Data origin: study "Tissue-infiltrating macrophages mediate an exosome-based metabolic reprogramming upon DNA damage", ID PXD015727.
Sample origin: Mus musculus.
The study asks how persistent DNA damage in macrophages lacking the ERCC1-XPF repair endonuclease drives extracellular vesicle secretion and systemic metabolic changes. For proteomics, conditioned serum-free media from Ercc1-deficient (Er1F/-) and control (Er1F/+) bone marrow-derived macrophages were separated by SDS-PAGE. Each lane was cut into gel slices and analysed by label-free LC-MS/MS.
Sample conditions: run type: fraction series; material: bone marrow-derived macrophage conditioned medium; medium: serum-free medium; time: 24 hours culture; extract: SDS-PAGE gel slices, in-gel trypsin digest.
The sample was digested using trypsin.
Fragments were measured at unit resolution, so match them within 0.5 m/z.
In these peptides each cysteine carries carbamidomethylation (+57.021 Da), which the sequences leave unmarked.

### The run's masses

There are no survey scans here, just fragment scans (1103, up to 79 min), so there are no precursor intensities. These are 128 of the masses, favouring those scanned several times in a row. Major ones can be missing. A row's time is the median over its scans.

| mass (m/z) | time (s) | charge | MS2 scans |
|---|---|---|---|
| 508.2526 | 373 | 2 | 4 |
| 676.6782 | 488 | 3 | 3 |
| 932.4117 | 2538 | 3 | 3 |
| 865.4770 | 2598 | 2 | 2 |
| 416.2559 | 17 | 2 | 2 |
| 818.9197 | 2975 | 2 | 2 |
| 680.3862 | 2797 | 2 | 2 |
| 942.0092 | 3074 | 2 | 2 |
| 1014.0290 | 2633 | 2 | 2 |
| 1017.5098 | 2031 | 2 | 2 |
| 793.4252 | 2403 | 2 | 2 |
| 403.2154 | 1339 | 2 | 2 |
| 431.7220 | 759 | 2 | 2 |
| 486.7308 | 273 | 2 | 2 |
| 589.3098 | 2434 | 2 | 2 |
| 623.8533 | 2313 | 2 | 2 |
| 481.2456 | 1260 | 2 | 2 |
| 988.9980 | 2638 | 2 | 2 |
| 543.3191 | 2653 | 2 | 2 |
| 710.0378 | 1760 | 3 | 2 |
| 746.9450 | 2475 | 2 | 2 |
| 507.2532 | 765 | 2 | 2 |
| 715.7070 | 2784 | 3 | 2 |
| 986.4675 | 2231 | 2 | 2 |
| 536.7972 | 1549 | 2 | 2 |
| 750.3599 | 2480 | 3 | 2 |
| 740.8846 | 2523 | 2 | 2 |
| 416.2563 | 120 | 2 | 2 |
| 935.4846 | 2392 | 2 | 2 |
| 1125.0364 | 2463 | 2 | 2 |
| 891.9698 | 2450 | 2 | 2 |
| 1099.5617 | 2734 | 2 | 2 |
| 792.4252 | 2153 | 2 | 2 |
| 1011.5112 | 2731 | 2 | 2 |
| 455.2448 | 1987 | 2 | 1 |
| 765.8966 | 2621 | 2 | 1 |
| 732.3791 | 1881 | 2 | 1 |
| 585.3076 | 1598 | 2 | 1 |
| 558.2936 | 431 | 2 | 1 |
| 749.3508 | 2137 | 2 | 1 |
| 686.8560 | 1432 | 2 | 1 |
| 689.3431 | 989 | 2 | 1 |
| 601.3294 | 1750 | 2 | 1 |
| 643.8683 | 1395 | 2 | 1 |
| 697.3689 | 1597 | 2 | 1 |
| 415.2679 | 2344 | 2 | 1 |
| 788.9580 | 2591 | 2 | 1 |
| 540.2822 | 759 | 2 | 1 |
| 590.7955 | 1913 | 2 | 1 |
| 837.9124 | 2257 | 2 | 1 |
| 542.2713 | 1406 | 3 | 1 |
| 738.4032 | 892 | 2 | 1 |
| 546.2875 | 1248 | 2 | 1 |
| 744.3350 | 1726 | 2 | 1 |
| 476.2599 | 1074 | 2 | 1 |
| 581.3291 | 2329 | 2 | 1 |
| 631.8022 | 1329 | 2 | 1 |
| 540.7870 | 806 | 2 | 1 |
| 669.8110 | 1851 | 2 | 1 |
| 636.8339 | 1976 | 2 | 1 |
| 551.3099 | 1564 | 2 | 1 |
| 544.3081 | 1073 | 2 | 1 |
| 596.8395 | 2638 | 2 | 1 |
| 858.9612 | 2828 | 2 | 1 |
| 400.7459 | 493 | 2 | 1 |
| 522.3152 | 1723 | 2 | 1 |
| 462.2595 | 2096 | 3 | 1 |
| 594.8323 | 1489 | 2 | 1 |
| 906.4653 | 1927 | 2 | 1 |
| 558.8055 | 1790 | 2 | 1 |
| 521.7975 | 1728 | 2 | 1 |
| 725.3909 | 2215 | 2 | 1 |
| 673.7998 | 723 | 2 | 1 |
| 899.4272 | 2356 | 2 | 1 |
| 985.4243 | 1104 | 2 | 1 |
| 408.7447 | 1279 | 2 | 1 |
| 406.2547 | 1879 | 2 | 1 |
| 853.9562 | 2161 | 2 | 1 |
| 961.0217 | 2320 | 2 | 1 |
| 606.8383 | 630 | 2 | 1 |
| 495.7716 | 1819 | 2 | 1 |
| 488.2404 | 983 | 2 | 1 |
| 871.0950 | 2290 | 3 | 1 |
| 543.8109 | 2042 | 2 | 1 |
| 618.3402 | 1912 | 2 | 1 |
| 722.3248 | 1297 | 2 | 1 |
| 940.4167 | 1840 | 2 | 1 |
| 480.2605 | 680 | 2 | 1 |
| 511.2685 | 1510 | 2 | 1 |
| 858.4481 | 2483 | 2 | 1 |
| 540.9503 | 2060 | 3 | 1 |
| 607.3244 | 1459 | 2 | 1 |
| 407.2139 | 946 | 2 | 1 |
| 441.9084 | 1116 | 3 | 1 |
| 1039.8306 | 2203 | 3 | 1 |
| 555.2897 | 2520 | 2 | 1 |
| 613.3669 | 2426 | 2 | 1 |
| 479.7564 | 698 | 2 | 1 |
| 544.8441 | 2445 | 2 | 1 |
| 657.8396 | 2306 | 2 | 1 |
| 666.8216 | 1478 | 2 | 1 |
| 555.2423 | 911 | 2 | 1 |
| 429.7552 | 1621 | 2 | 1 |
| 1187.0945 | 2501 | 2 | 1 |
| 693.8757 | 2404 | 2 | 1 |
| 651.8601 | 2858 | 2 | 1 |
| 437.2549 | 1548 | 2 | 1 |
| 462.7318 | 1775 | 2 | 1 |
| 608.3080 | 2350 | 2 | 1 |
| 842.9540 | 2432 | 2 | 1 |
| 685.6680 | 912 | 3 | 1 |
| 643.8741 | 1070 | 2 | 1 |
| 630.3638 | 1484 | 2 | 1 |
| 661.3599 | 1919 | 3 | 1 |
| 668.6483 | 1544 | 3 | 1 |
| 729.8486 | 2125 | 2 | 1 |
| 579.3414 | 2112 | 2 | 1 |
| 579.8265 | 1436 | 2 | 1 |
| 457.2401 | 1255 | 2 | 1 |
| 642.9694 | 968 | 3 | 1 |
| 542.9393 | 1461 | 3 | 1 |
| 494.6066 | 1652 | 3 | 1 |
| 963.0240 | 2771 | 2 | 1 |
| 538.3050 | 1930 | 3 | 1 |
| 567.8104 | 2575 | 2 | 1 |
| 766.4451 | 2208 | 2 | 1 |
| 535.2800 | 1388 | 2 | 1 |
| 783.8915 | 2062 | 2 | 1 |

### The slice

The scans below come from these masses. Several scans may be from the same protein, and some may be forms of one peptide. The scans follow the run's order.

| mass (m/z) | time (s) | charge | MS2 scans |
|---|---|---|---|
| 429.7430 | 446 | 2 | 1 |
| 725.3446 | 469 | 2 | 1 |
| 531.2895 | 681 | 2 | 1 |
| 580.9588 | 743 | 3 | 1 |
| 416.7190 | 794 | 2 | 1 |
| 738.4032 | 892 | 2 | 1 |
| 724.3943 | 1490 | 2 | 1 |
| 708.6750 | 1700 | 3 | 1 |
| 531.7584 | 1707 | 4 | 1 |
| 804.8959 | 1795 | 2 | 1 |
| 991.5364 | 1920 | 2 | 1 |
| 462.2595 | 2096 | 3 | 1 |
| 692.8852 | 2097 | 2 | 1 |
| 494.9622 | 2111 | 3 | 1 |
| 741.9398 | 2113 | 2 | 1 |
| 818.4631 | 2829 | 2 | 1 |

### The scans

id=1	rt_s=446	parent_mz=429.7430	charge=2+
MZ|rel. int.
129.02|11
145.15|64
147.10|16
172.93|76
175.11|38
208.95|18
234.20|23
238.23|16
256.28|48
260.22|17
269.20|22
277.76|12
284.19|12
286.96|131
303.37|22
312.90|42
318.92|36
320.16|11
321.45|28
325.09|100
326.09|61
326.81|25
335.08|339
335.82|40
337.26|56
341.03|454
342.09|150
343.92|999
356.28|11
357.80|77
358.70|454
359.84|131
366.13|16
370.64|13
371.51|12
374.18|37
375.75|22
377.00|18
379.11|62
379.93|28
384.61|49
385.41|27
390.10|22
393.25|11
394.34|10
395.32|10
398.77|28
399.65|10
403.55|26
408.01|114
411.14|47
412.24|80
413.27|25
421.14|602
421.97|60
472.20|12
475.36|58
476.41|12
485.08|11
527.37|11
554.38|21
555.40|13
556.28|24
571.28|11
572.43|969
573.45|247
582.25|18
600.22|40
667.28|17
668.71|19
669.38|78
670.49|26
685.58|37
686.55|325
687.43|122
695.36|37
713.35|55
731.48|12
Marked peaks: 145.15 a2 | 175.11 y1 | 269.20 b3-18 | 286.96 y5^2 or b3 | 303.37 y2 | 343.92 y6^2 | 374.18 y3 | 421.14 precursor-18^2 | 475.36 y4 | 476.41 y4 iso1 | 554.38 y5-18 | 556.28 b6 | 572.43 y5 | 573.45 y5 iso1 | 669.38 y6-17 | 670.49 y6-17 iso1 | 686.55 y6 | 687.43 y6 iso1
Putative peptide: TANPTAKR
Confidence: 99%

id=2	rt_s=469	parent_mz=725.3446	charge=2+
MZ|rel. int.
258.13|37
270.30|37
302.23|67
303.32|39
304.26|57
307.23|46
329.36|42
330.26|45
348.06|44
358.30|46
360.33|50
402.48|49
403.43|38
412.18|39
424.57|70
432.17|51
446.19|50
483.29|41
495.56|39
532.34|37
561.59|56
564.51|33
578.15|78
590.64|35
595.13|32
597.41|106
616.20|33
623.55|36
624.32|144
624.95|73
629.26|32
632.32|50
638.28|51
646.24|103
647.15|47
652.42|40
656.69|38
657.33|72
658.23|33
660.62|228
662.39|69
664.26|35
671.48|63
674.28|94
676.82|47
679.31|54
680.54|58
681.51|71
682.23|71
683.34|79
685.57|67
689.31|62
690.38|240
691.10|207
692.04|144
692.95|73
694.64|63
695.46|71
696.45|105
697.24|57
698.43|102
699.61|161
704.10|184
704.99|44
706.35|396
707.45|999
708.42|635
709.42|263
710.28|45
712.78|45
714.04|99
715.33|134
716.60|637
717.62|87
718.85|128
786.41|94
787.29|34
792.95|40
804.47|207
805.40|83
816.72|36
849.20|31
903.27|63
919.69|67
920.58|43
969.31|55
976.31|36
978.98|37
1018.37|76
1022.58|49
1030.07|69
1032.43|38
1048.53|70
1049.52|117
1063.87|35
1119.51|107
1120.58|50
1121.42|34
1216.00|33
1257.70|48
Marked peaks: 304.26 y2 | 432.17 y3 | 624.32 y10^2 | 646.24 b6 | 647.15 b6 iso1 | 657.33 y5-18 | 716.60 precursor-18^2 | 786.41 y6-18 | 804.47 y6 | 805.40 y6 iso1 | 1018.37 b9 | 1048.53 y8 | 1119.51 y9 | 1120.58 y9 iso1
Putative peptide: TTKAEDENEKER
Confidence: 99%

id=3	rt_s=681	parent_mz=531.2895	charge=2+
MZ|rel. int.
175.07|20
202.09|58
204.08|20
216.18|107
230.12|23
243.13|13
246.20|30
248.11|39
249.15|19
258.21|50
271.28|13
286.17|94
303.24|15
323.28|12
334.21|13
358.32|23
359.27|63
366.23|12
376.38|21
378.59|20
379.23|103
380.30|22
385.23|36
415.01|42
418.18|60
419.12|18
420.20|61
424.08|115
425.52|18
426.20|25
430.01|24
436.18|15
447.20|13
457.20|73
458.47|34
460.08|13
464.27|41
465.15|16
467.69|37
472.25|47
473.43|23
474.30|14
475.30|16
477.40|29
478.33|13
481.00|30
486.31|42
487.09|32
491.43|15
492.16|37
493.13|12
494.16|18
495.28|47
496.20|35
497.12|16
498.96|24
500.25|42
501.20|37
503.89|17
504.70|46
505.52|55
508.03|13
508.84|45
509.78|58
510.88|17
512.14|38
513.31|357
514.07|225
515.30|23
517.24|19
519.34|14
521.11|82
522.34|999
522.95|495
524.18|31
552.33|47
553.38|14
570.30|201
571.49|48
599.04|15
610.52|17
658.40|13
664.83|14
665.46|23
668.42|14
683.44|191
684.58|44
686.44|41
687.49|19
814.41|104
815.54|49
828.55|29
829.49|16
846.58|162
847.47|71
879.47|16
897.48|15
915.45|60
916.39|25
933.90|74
Marked peaks: 216.18 b2 | 230.12 y2-18 | 248.11 y2 | 286.17 y5^2 | 358.32 y3-18 | 359.27 y3-17 | 376.38 y3 | 379.23 b3 | 380.30 b3 iso1 | 424.08 y7^2 | 464.27 a4 | 492.16 b4 | 493.13 b4 iso1 | 495.28 y4-18 | 513.31 y4 | 522.34 precursor-18^2 | 552.33 y5-18 | 553.38 y5-18 iso1 | 570.30 y5 | 571.49 y5 iso1 | 665.46 y6-18 | 683.44 y6 | 684.58 y6 iso1 | 686.44 b6 | 687.49 b6 iso1 | 814.41 b7 | 815.54 b7 iso1 | 828.55 y7-18 | 846.58 y7 | 847.47 y7 iso1 | 915.45 b8 | 916.39 b8 iso1
Putative peptide: TNYIGHKTK
Confidence: 99%

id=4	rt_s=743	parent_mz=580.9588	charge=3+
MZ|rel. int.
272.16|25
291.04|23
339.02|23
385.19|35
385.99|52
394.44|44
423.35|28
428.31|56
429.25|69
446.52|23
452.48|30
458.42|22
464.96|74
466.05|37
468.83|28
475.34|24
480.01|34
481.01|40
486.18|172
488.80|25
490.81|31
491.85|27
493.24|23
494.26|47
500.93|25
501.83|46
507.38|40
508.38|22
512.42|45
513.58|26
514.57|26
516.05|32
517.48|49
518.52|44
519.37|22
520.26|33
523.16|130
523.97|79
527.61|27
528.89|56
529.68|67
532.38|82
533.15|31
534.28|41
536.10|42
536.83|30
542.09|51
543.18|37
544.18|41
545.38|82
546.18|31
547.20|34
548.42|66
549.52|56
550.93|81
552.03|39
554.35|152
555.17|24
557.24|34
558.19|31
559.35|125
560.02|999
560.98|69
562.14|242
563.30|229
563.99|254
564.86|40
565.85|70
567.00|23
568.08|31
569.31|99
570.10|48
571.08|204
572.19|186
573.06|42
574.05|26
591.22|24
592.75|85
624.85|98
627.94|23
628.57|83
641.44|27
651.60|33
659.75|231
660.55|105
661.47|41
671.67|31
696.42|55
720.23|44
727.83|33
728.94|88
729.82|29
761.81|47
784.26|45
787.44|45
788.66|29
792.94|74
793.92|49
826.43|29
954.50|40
Marked peaks: 272.16 y2 | 486.18 y12^3 | 494.26 b5 | 523.16 b14^3 or y13-18^3 | 550.93 y9^2 | 560.02 y4 | 560.98 y4 iso1 | 562.14 y14^3 | 659.75 y11^2 | 787.44 y6 | 826.43 b8 | 954.50 b9
Putative peptide: GVEHAM(+15.99)ANKQVCKPR
Confidence: 99%

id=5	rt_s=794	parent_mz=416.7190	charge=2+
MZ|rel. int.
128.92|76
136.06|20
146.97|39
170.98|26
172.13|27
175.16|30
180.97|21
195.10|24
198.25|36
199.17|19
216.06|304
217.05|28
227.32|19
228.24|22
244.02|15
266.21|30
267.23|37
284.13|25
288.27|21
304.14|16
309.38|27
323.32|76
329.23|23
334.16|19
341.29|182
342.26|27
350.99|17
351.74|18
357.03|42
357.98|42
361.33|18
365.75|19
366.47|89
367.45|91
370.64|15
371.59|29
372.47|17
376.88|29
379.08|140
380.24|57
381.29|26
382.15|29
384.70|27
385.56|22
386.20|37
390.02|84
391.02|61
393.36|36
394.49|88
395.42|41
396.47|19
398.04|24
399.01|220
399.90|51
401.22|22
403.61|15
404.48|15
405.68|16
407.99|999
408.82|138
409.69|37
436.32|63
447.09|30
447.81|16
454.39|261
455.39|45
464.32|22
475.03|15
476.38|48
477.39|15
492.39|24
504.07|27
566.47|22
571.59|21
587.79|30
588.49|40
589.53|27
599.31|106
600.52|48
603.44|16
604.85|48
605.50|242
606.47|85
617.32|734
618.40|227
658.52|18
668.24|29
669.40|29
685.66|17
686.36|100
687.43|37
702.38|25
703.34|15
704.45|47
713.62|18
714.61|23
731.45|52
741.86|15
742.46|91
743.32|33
Relative to scan 3, this peptide measures about 229.14 Da lighter. Recurring here: that scan's b2, b3, b4 and b6. Shifted by that mass: that scan's y4 to 284.13 (y2 here), y5 to 341.29 (y3 here), y6 to 454.39 (y4 here), y7 to 617.32 (y5 here).
Marked peaks: 216.06 b2 | 284.13 y2 | 341.29 y3 | 366.47 y6^2 | 379.08 b3 | 407.99 precursor-18^2 | 454.39 y4 | 455.39 y4 iso1 | 492.39 b4 | 617.32 y5 | 618.40 y5 iso1 | 686.36 b6 | 687.43 b6 iso1 | 731.45 y6
Putative peptide: TNYIGHK
Confidence: 99%

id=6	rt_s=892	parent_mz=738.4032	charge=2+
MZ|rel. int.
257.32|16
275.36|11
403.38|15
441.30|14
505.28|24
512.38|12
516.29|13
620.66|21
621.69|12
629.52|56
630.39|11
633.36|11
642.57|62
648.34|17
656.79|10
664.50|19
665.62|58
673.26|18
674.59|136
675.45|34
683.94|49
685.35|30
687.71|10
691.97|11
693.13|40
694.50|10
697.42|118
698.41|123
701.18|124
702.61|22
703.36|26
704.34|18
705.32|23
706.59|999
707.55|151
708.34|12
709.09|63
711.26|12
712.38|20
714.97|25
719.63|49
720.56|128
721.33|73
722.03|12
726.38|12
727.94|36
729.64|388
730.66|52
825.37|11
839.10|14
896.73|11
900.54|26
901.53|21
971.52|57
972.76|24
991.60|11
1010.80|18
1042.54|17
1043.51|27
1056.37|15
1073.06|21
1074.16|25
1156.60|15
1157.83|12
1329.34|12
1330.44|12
Marked peaks: 505.28 b5 | 629.52 y12^2 | 701.18 y6 | 729.64 precursor-18^2 | 900.54 y8 | 971.52 y9
Putative peptide: M(+15.99)ATNAAAQNAIKKK
Confidence: 99%

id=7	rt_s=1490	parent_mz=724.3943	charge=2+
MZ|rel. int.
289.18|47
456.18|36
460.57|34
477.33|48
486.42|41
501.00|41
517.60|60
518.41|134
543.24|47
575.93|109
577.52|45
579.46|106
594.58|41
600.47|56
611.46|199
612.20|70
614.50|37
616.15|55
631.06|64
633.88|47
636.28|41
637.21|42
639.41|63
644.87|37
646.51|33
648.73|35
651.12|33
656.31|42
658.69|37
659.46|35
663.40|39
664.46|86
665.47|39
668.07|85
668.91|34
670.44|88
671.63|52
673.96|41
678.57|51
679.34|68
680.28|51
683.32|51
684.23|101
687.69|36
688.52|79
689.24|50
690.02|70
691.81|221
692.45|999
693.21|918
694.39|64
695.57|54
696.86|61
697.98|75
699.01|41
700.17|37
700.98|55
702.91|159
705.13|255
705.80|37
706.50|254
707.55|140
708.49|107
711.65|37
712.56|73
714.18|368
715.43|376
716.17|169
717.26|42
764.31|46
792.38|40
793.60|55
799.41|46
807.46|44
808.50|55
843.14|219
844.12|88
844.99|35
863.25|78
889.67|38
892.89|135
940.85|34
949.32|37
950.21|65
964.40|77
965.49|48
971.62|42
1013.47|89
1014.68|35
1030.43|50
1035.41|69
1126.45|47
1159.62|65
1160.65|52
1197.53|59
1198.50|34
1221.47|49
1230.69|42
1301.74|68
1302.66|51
Marked peaks: 289.18 y3 | 518.41 y10^2 | 575.93 y11^2 | 611.46 y12^2 | 656.31 b7 | 664.46 y6 | 665.47 y6 iso1 | 668.07 y13^2 | 715.43 precursor-18^2 | 792.38 y7 | 1013.47 b10-17 | 1030.43 b10 | 1159.62 b11 | 1160.65 b11 iso1 | 1230.69 b12 | 1301.74 b13 | 1302.66 b13 iso1
Putative peptide: ILADATAKM(+15.99)VEAAK
Confidence: 99%

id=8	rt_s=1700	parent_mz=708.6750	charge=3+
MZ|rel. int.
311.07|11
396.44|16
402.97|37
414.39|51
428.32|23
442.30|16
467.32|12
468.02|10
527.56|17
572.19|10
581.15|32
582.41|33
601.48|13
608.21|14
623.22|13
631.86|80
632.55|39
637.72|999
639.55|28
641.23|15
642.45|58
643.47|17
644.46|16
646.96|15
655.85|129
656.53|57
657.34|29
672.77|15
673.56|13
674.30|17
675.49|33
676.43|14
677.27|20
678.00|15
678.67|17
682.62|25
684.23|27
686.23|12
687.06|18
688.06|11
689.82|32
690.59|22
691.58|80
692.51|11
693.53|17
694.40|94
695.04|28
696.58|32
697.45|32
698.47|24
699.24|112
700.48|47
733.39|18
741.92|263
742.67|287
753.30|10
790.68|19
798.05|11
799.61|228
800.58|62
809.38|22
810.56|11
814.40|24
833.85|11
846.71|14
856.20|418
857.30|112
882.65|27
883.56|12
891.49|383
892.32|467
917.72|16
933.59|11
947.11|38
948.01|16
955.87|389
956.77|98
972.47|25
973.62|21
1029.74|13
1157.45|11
Marked peaks: 402.97 y6^2 | 414.39 b4 | 582.41 y9^2 | 637.72 y16^3 | 642.45 b6 | 643.47 b6 iso1 | 655.85 y10^2 | 699.24 b7 | 741.92 y12^2 | 799.61 y13^2 | 814.40 b8 | 856.20 y14^2 | 891.49 y15^2 | 955.87 y16^2
Putative peptide: TIKALDGDFTEENRAQCR
Confidence: 99%

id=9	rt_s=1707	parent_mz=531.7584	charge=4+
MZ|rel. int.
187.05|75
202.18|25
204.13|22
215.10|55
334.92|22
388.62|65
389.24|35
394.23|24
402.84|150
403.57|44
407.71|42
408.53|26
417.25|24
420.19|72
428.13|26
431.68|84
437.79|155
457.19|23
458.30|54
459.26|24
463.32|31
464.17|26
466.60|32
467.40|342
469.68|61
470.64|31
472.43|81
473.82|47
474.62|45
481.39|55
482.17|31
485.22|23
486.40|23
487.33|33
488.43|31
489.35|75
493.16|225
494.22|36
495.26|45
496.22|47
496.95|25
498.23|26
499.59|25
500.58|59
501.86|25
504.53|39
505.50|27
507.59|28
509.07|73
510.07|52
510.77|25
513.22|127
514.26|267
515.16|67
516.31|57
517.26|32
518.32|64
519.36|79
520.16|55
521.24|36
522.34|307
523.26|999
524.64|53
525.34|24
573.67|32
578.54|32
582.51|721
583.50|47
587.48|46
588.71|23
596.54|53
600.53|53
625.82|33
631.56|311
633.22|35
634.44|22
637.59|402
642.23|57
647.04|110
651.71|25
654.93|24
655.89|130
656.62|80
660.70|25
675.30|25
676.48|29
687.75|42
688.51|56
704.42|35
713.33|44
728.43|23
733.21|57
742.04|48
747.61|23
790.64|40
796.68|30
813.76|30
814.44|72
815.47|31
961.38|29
Same neutral mass as scan 8, at another charge and at about the same time. Recurring here: scan 8's b8, y6^2, y9^2, y10^2 and y16^3.
Marked peaks: 215.10 b2 | 402.84 y6^2 | 431.68 y10-18^3 | 437.79 y10^3 | 467.40 y7^2 | 472.43 b9-18^2 | 523.26 b10-18^2 or b10-17^2 | 582.51 y9^2 | 637.59 y16^3 | 647.04 y10-18^2 | 655.89 y10^2 | 814.44 b8 | 815.47 b8 iso1
Putative peptide: TIKALDGDFTEENRAQCR
Confidence: 99%

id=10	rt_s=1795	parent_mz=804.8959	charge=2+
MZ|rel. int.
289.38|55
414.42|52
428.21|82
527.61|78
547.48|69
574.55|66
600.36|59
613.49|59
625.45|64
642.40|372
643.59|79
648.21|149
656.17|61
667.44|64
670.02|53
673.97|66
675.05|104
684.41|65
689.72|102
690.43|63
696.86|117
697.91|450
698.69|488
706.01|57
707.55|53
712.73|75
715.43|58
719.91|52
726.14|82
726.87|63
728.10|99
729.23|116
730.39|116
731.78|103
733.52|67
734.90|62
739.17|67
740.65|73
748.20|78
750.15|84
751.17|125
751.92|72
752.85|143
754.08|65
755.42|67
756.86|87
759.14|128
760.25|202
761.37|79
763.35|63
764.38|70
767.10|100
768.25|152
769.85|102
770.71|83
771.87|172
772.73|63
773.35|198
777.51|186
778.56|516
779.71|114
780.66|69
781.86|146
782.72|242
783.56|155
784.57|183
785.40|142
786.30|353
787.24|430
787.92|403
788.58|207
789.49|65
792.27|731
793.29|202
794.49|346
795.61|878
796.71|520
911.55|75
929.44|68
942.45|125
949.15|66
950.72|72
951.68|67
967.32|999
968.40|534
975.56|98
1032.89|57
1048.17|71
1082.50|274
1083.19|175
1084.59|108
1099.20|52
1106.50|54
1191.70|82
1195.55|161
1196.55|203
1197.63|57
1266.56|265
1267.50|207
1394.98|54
Against scan 8, this peptide measures about 515.23 Da lighter. Recurring here: scan 8's b4 and b6. Shifted by that mass, divided by the ion's charge: scan 8's y16^2 to 697.91 (y12^2 here).
Marked peaks: 414.42 b4 | 625.45 b6-17 | 642.40 b6 | 643.59 b6 iso1 | 648.21 y5 | 697.91 y12^2 | 967.32 y8 | 968.40 y8 iso1 | 1082.50 y9 | 1191.70 b11 | 1195.55 y10 | 1266.56 y11 | 1267.50 y11 iso1
Putative peptide: TIKALDGDFTEENR
Confidence: 99%

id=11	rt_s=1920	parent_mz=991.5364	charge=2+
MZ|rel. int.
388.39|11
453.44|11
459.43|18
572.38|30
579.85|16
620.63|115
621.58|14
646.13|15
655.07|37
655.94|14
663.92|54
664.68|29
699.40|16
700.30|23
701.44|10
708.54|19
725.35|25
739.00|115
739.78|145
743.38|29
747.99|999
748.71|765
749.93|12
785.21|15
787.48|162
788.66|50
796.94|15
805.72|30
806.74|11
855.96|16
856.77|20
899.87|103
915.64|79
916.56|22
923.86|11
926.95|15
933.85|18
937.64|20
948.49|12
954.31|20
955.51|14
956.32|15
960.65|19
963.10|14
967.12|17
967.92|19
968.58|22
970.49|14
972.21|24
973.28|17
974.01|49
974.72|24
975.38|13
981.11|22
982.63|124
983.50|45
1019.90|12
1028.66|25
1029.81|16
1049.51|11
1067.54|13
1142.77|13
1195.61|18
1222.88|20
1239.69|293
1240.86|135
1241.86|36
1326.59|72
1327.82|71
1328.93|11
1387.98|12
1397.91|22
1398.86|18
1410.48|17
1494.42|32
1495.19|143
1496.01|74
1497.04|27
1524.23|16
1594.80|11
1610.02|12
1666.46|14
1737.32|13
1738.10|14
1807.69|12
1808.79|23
Marked peaks: 572.38 y6 | 620.63 y12^2 | 655.07 y13-18^2 | 663.92 y13^2 | 700.30 y7 | 701.44 y7 iso1 | 725.35 b8-18 | 739.00 y15-18^2 | 743.38 b8 | 747.99 y15^2 | 787.48 y8 | 788.66 y8 iso1 | 805.72 y16^2 | 899.87 y18^2 | 915.64 y9 | 916.56 y9 iso1 | 982.63 precursor-18^2 | 1028.66 y10 | 1029.81 y10 iso1 | 1239.69 y12 | 1240.86 y12 iso1 | 1326.59 y13 | 1397.91 y14 | 1398.86 y14 iso1 | 1495.19 y15 | 1496.01 y15 iso1
Putative peptide: ALSTDPASPNLKSQLAAAAR
Confidence: 99%

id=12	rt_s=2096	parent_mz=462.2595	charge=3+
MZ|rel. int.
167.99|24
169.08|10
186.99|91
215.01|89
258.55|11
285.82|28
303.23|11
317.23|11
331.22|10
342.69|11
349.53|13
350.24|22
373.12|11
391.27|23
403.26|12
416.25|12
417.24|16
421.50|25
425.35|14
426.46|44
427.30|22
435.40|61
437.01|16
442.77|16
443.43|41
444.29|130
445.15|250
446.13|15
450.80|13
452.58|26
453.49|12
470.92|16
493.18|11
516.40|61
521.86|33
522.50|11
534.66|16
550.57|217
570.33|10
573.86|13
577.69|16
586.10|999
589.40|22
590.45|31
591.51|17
Marked peaks: 186.99 a2 | 215.01 b2 | 435.40 b9^2 | 445.15 y4 | 446.13 y4 iso1 | 516.40 y5 | 521.86 y10^2 | 550.57 y11^2 | 586.10 y12^2
Putative peptide: DVAGGLRSLAQAAR
Confidence: 99%

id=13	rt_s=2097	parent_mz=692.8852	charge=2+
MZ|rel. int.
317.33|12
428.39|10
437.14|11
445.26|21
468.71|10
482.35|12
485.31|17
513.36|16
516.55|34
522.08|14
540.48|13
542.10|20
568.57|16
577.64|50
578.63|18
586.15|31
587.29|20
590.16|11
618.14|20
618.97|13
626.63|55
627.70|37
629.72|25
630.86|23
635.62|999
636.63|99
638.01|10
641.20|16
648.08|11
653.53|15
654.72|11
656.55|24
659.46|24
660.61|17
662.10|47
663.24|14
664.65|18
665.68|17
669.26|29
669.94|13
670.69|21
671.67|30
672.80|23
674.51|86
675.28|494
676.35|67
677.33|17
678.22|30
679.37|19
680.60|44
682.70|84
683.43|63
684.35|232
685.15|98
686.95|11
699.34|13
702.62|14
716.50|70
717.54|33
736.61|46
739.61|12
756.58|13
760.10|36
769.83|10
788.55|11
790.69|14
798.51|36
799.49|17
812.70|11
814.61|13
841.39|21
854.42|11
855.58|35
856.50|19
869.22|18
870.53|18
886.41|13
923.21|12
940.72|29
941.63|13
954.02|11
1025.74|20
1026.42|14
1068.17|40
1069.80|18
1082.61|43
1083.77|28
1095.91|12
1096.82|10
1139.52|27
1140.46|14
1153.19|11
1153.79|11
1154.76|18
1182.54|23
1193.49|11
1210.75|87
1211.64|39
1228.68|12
Same neutral mass as scan 12, in a different charge state and at about the same time. Shared peaks include that scan's y4, y5 and y12^2.
Marked peaks: 445.26 y4 | 516.55 y5 | 586.15 y12^2 | 635.62 y13^2 | 669.26 b7 | 716.50 y7 | 717.54 y7 iso1 | 855.58 y8-17 | 856.50 y8-17 iso1 | 940.72 b10 | 941.63 b10 iso1 | 1025.74 y10-17 | 1082.61 y11-17 | 1083.77 y11-17 iso1 | 1139.52 b12 | 1140.46 b12 iso1 | 1210.75 b13 | 1211.64 b13 iso1
Putative peptide: DVAGGLRSLAQAAR
Confidence: 99%

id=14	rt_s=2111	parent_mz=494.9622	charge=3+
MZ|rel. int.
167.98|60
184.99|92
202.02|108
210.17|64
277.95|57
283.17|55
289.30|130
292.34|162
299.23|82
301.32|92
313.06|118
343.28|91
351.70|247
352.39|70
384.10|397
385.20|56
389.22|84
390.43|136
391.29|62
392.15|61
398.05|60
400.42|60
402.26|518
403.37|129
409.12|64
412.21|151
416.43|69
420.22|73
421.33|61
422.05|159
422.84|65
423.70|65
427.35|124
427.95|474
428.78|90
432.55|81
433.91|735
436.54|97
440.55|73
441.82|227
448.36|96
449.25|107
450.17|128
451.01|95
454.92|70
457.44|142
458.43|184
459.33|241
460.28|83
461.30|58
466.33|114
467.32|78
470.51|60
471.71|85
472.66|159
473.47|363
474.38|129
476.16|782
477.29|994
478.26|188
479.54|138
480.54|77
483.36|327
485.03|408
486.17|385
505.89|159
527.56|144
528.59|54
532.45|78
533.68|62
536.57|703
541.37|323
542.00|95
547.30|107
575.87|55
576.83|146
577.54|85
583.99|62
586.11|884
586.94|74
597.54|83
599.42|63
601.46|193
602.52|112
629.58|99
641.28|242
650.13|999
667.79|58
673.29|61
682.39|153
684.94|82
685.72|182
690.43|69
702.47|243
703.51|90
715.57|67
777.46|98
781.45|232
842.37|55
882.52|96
Marked peaks: 289.30 y2 | 402.26 y3 | 403.37 y3 iso1 | 433.91 y12^3 | 441.82 b9^2 | 466.33 b5-17 | 473.47 y4 | 474.38 y4 iso1 | 483.36 b5 | 505.89 b10^2 | 536.57 y10^2 | 541.37 b11^2 | 586.11 y11^2 | 601.46 y5 | 650.13 y12^2 | 685.72 y13^2 | 702.47 y6 | 703.51 y6 iso1 | 882.52 b9
Putative peptide: LAQVAKAVTQALNR
Confidence: 99%

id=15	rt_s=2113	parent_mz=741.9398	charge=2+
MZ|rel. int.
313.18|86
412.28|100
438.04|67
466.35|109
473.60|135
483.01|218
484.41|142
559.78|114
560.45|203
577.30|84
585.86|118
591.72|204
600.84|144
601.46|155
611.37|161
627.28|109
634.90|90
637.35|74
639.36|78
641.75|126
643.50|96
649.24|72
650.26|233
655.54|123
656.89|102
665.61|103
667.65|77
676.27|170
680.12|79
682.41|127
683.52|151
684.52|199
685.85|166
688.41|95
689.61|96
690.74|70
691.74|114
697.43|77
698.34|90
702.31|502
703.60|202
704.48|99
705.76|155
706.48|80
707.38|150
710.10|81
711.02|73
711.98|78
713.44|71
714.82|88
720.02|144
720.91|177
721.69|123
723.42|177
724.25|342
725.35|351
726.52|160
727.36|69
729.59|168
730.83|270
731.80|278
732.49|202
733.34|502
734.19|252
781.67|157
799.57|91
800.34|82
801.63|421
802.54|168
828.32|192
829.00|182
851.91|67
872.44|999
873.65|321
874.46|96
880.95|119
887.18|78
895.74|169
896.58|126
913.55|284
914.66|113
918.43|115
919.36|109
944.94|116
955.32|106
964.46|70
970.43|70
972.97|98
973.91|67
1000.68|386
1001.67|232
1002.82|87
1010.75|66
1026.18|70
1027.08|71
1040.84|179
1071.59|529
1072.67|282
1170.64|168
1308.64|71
The same neutral mass as scan 14, at another charge and at about the same time. The peaks in common include that scan's y5, y6 and y11^2.
Marked peaks: 313.18 b3 | 412.28 b4 | 466.35 b5-17 | 585.86 y11^2 | 601.46 y5 | 611.37 b6 | 682.41 b7 | 702.31 y6 | 733.34 precursor-18^2 | 801.63 y7 | 802.54 y7 iso1 | 872.44 y8 | 1000.68 y9 | 1001.67 y9 iso1 | 1010.75 b10 | 1071.59 y10 | 1072.67 y10 iso1 | 1170.64 y11 | 1308.64 b13
Putative peptide: LAQVAKAVTQALNR
Confidence: 99%

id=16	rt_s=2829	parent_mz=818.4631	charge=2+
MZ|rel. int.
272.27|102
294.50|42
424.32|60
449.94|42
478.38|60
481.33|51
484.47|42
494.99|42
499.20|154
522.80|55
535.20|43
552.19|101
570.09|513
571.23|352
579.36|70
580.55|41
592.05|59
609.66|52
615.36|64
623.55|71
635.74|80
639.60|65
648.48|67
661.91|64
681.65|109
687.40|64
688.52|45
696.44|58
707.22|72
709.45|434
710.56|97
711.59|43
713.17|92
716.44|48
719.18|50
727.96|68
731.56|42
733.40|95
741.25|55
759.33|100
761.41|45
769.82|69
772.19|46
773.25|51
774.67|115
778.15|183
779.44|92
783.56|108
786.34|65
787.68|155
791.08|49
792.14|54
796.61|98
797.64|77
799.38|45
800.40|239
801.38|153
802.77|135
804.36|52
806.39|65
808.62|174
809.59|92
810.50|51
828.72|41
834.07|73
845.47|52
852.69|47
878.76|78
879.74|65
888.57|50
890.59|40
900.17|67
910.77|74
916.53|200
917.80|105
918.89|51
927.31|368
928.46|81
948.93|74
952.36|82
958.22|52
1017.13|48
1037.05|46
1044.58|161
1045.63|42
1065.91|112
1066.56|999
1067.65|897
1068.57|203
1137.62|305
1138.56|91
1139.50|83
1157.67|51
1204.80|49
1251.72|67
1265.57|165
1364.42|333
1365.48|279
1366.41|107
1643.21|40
Marked peaks: 272.27 y2 | 481.33 b5-18 | 499.20 b5 | 552.19 b6-18 | 570.09 b6 | 709.45 y6 | 710.56 y6 iso1 | 786.34 a8 | 927.31 b9 | 928.46 b9 iso1 | 952.36 y8-17 | 1066.56 y9 | 1137.62 y10 | 1138.56 y10 iso1 | 1265.57 b12 | 1364.42 b13 | 1365.48 b13 iso1
Putative peptide: AGEQLAPFLPQLVPR
Confidence: 90%

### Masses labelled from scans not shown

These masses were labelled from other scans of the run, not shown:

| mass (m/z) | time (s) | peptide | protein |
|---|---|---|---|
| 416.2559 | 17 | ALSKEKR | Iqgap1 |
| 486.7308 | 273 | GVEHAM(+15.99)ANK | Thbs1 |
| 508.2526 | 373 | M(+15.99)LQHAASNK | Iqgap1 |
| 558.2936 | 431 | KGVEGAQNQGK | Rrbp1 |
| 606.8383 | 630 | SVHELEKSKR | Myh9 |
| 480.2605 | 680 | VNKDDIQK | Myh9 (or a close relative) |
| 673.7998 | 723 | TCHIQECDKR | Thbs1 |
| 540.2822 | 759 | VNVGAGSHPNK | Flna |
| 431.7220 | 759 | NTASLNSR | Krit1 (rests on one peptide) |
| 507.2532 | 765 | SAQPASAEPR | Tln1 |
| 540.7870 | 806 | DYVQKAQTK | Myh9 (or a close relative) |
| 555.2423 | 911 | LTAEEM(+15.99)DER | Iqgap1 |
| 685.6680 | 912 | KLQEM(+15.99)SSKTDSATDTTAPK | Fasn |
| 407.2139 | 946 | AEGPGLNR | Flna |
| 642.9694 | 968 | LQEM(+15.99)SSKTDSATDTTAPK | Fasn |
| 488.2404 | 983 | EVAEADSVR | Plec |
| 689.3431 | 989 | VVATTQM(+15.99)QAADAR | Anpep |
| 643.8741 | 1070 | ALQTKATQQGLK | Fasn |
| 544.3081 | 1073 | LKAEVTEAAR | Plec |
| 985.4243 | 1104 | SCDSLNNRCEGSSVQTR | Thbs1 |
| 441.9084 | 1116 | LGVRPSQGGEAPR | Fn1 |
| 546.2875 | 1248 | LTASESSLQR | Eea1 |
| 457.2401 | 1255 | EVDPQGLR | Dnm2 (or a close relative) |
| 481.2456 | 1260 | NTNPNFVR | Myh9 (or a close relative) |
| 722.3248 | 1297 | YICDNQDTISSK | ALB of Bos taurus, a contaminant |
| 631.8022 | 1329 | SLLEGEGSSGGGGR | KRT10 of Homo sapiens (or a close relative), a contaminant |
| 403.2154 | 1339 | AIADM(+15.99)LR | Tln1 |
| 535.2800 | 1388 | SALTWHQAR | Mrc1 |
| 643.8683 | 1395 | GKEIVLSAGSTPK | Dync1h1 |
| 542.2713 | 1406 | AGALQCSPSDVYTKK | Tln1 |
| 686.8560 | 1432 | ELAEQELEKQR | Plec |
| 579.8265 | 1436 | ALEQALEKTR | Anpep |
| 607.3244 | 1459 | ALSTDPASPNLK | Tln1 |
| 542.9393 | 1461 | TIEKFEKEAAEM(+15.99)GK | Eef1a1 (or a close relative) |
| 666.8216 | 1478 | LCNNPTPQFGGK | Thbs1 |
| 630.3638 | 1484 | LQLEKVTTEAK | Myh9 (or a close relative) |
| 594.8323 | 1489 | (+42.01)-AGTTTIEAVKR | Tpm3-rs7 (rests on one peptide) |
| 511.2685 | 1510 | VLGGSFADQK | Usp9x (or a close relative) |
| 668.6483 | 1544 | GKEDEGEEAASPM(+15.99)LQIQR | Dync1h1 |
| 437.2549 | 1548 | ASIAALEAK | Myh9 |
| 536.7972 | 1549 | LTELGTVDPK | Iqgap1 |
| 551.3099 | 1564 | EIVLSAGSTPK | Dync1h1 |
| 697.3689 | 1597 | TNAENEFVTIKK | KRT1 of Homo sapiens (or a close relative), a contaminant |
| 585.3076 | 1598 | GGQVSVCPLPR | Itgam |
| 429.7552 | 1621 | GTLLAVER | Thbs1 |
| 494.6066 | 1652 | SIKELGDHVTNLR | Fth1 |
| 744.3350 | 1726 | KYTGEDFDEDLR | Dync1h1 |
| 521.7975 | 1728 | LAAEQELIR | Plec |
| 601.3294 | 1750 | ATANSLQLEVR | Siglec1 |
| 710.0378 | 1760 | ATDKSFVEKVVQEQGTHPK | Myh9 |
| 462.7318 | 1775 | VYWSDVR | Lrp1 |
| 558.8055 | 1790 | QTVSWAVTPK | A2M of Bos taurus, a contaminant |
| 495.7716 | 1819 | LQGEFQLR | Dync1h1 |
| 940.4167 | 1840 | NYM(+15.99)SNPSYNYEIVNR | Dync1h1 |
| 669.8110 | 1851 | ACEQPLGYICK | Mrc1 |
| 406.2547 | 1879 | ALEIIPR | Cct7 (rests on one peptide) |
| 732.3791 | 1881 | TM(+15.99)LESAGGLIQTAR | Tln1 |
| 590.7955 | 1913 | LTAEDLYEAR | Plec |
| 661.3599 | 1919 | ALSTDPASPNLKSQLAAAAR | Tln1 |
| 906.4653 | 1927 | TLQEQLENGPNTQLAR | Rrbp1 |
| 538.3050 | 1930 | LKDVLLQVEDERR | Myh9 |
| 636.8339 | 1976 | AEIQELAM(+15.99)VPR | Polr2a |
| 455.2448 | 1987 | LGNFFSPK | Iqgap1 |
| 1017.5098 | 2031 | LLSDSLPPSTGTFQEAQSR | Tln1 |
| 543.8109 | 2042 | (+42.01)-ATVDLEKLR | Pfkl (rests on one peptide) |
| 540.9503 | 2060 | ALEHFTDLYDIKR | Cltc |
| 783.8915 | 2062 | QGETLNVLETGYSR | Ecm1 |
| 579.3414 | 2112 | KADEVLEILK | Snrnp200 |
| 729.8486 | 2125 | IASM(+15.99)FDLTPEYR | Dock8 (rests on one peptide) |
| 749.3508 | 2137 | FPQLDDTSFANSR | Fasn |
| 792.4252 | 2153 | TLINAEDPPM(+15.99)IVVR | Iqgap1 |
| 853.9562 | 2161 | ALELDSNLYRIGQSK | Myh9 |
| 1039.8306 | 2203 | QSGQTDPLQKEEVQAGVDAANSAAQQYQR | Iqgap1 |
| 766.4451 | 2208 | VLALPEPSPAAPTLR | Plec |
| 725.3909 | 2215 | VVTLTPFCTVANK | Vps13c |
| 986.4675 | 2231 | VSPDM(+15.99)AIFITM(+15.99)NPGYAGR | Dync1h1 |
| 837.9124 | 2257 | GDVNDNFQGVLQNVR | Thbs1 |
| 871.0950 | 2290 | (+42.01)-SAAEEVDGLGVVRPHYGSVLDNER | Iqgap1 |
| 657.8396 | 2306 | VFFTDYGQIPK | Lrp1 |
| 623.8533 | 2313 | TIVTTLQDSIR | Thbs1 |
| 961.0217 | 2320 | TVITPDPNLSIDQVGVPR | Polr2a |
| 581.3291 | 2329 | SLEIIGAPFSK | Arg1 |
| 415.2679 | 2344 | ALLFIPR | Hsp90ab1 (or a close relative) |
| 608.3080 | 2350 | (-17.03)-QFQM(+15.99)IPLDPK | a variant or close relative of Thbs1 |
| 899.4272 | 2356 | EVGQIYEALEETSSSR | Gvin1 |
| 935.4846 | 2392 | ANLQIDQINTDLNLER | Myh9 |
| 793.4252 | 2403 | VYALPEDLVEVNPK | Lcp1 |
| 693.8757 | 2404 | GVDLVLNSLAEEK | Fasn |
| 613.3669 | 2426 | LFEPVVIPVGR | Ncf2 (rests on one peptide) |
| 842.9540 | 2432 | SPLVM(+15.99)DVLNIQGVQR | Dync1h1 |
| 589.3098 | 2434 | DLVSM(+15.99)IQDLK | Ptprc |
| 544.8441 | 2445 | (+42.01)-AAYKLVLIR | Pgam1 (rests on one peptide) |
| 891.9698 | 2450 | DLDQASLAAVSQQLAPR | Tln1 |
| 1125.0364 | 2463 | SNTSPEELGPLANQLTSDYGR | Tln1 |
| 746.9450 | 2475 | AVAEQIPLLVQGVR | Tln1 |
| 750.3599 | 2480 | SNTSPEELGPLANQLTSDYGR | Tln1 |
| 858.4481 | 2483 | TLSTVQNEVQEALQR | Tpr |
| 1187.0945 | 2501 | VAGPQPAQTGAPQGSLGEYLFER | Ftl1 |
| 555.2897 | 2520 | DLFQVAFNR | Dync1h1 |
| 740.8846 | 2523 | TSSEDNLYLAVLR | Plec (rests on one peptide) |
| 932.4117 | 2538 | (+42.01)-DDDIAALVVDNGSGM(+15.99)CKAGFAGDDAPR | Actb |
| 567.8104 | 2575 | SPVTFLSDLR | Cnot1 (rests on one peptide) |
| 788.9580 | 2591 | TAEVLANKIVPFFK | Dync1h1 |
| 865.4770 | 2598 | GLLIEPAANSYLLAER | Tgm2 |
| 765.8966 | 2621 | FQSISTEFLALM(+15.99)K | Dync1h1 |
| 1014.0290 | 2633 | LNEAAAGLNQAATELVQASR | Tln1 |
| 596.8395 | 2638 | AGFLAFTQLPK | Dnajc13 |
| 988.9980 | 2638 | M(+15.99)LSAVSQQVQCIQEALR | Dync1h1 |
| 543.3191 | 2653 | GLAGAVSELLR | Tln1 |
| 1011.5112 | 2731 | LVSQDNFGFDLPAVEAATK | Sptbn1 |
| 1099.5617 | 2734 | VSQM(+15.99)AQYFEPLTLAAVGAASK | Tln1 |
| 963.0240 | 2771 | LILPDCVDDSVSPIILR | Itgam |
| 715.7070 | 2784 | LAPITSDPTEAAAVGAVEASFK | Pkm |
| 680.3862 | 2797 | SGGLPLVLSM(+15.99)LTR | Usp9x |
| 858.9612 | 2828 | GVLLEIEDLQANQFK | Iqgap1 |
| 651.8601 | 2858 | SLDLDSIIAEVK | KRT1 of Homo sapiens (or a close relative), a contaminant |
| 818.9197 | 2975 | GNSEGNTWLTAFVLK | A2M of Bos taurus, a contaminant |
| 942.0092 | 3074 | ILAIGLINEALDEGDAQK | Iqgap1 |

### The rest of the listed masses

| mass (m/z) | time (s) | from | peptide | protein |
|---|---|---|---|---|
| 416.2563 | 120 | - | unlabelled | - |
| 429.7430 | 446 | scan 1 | TANPTAKR | Tln1 |
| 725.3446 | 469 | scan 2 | TTKAEDENEKER | Ecpas |
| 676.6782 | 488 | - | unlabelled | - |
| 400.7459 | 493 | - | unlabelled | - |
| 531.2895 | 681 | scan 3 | TNYIGHKTK | Thbs1 |
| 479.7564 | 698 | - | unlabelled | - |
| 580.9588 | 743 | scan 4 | GVEHAM(+15.99)ANKQVCKPR | Thbs1 |
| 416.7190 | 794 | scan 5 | TNYIGHK | Thbs1 |
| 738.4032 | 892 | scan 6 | M(+15.99)ATNAAAQNAIKKK | Tln1 |
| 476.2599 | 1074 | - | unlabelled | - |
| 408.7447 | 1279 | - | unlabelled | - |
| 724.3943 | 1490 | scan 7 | ILADATAKM(+15.99)VEAAK | Tln1 |
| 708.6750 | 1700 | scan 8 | TIKALDGDFTEENRAQCR | Tln1 |
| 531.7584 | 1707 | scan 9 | TIKALDGDFTEENRAQCR | Tln1 |
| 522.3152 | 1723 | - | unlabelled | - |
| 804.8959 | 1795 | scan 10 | TIKALDGDFTEENR | Tln1 |
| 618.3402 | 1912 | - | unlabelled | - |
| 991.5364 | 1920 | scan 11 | ALSTDPASPNLKSQLAAAAR | Tln1 |
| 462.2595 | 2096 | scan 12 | DVAGGLRSLAQAAR | Tln1 |
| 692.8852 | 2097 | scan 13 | DVAGGLRSLAQAAR | Tln1 |
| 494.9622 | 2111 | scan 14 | LAQVAKAVTQALNR | Tln1 |
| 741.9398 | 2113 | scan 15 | LAQVAKAVTQALNR | Tln1 |
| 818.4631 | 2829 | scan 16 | AGEQLAPFLPQLVPR | Ecpas |

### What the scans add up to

- Scans 1, 6, 7, 8, 9, 10, 11, 12, 13, 14 and 15: 8 peptides of Talin-1 (Tln1, P26039). These scans cover residues 862-875, 899-912, 1123-1136, 1185-1198, 1321-1340, 1516-1523 and 1542-1559 of its 2541 residues.
- Scans 2 and 16: 2 peptides of Proteasome adapter and scaffold protein ECM29 (Ecpas, Q6PDI5). These scans cover residues 1107-1121 and 1669-1680 of its 1840 residues.
- Scans 3, 4 and 5: 3 peptides of Thrombospondin-1 (Thbs1, P35441). These scans cover residues 256-264 and 633-647 of its 1170 residues.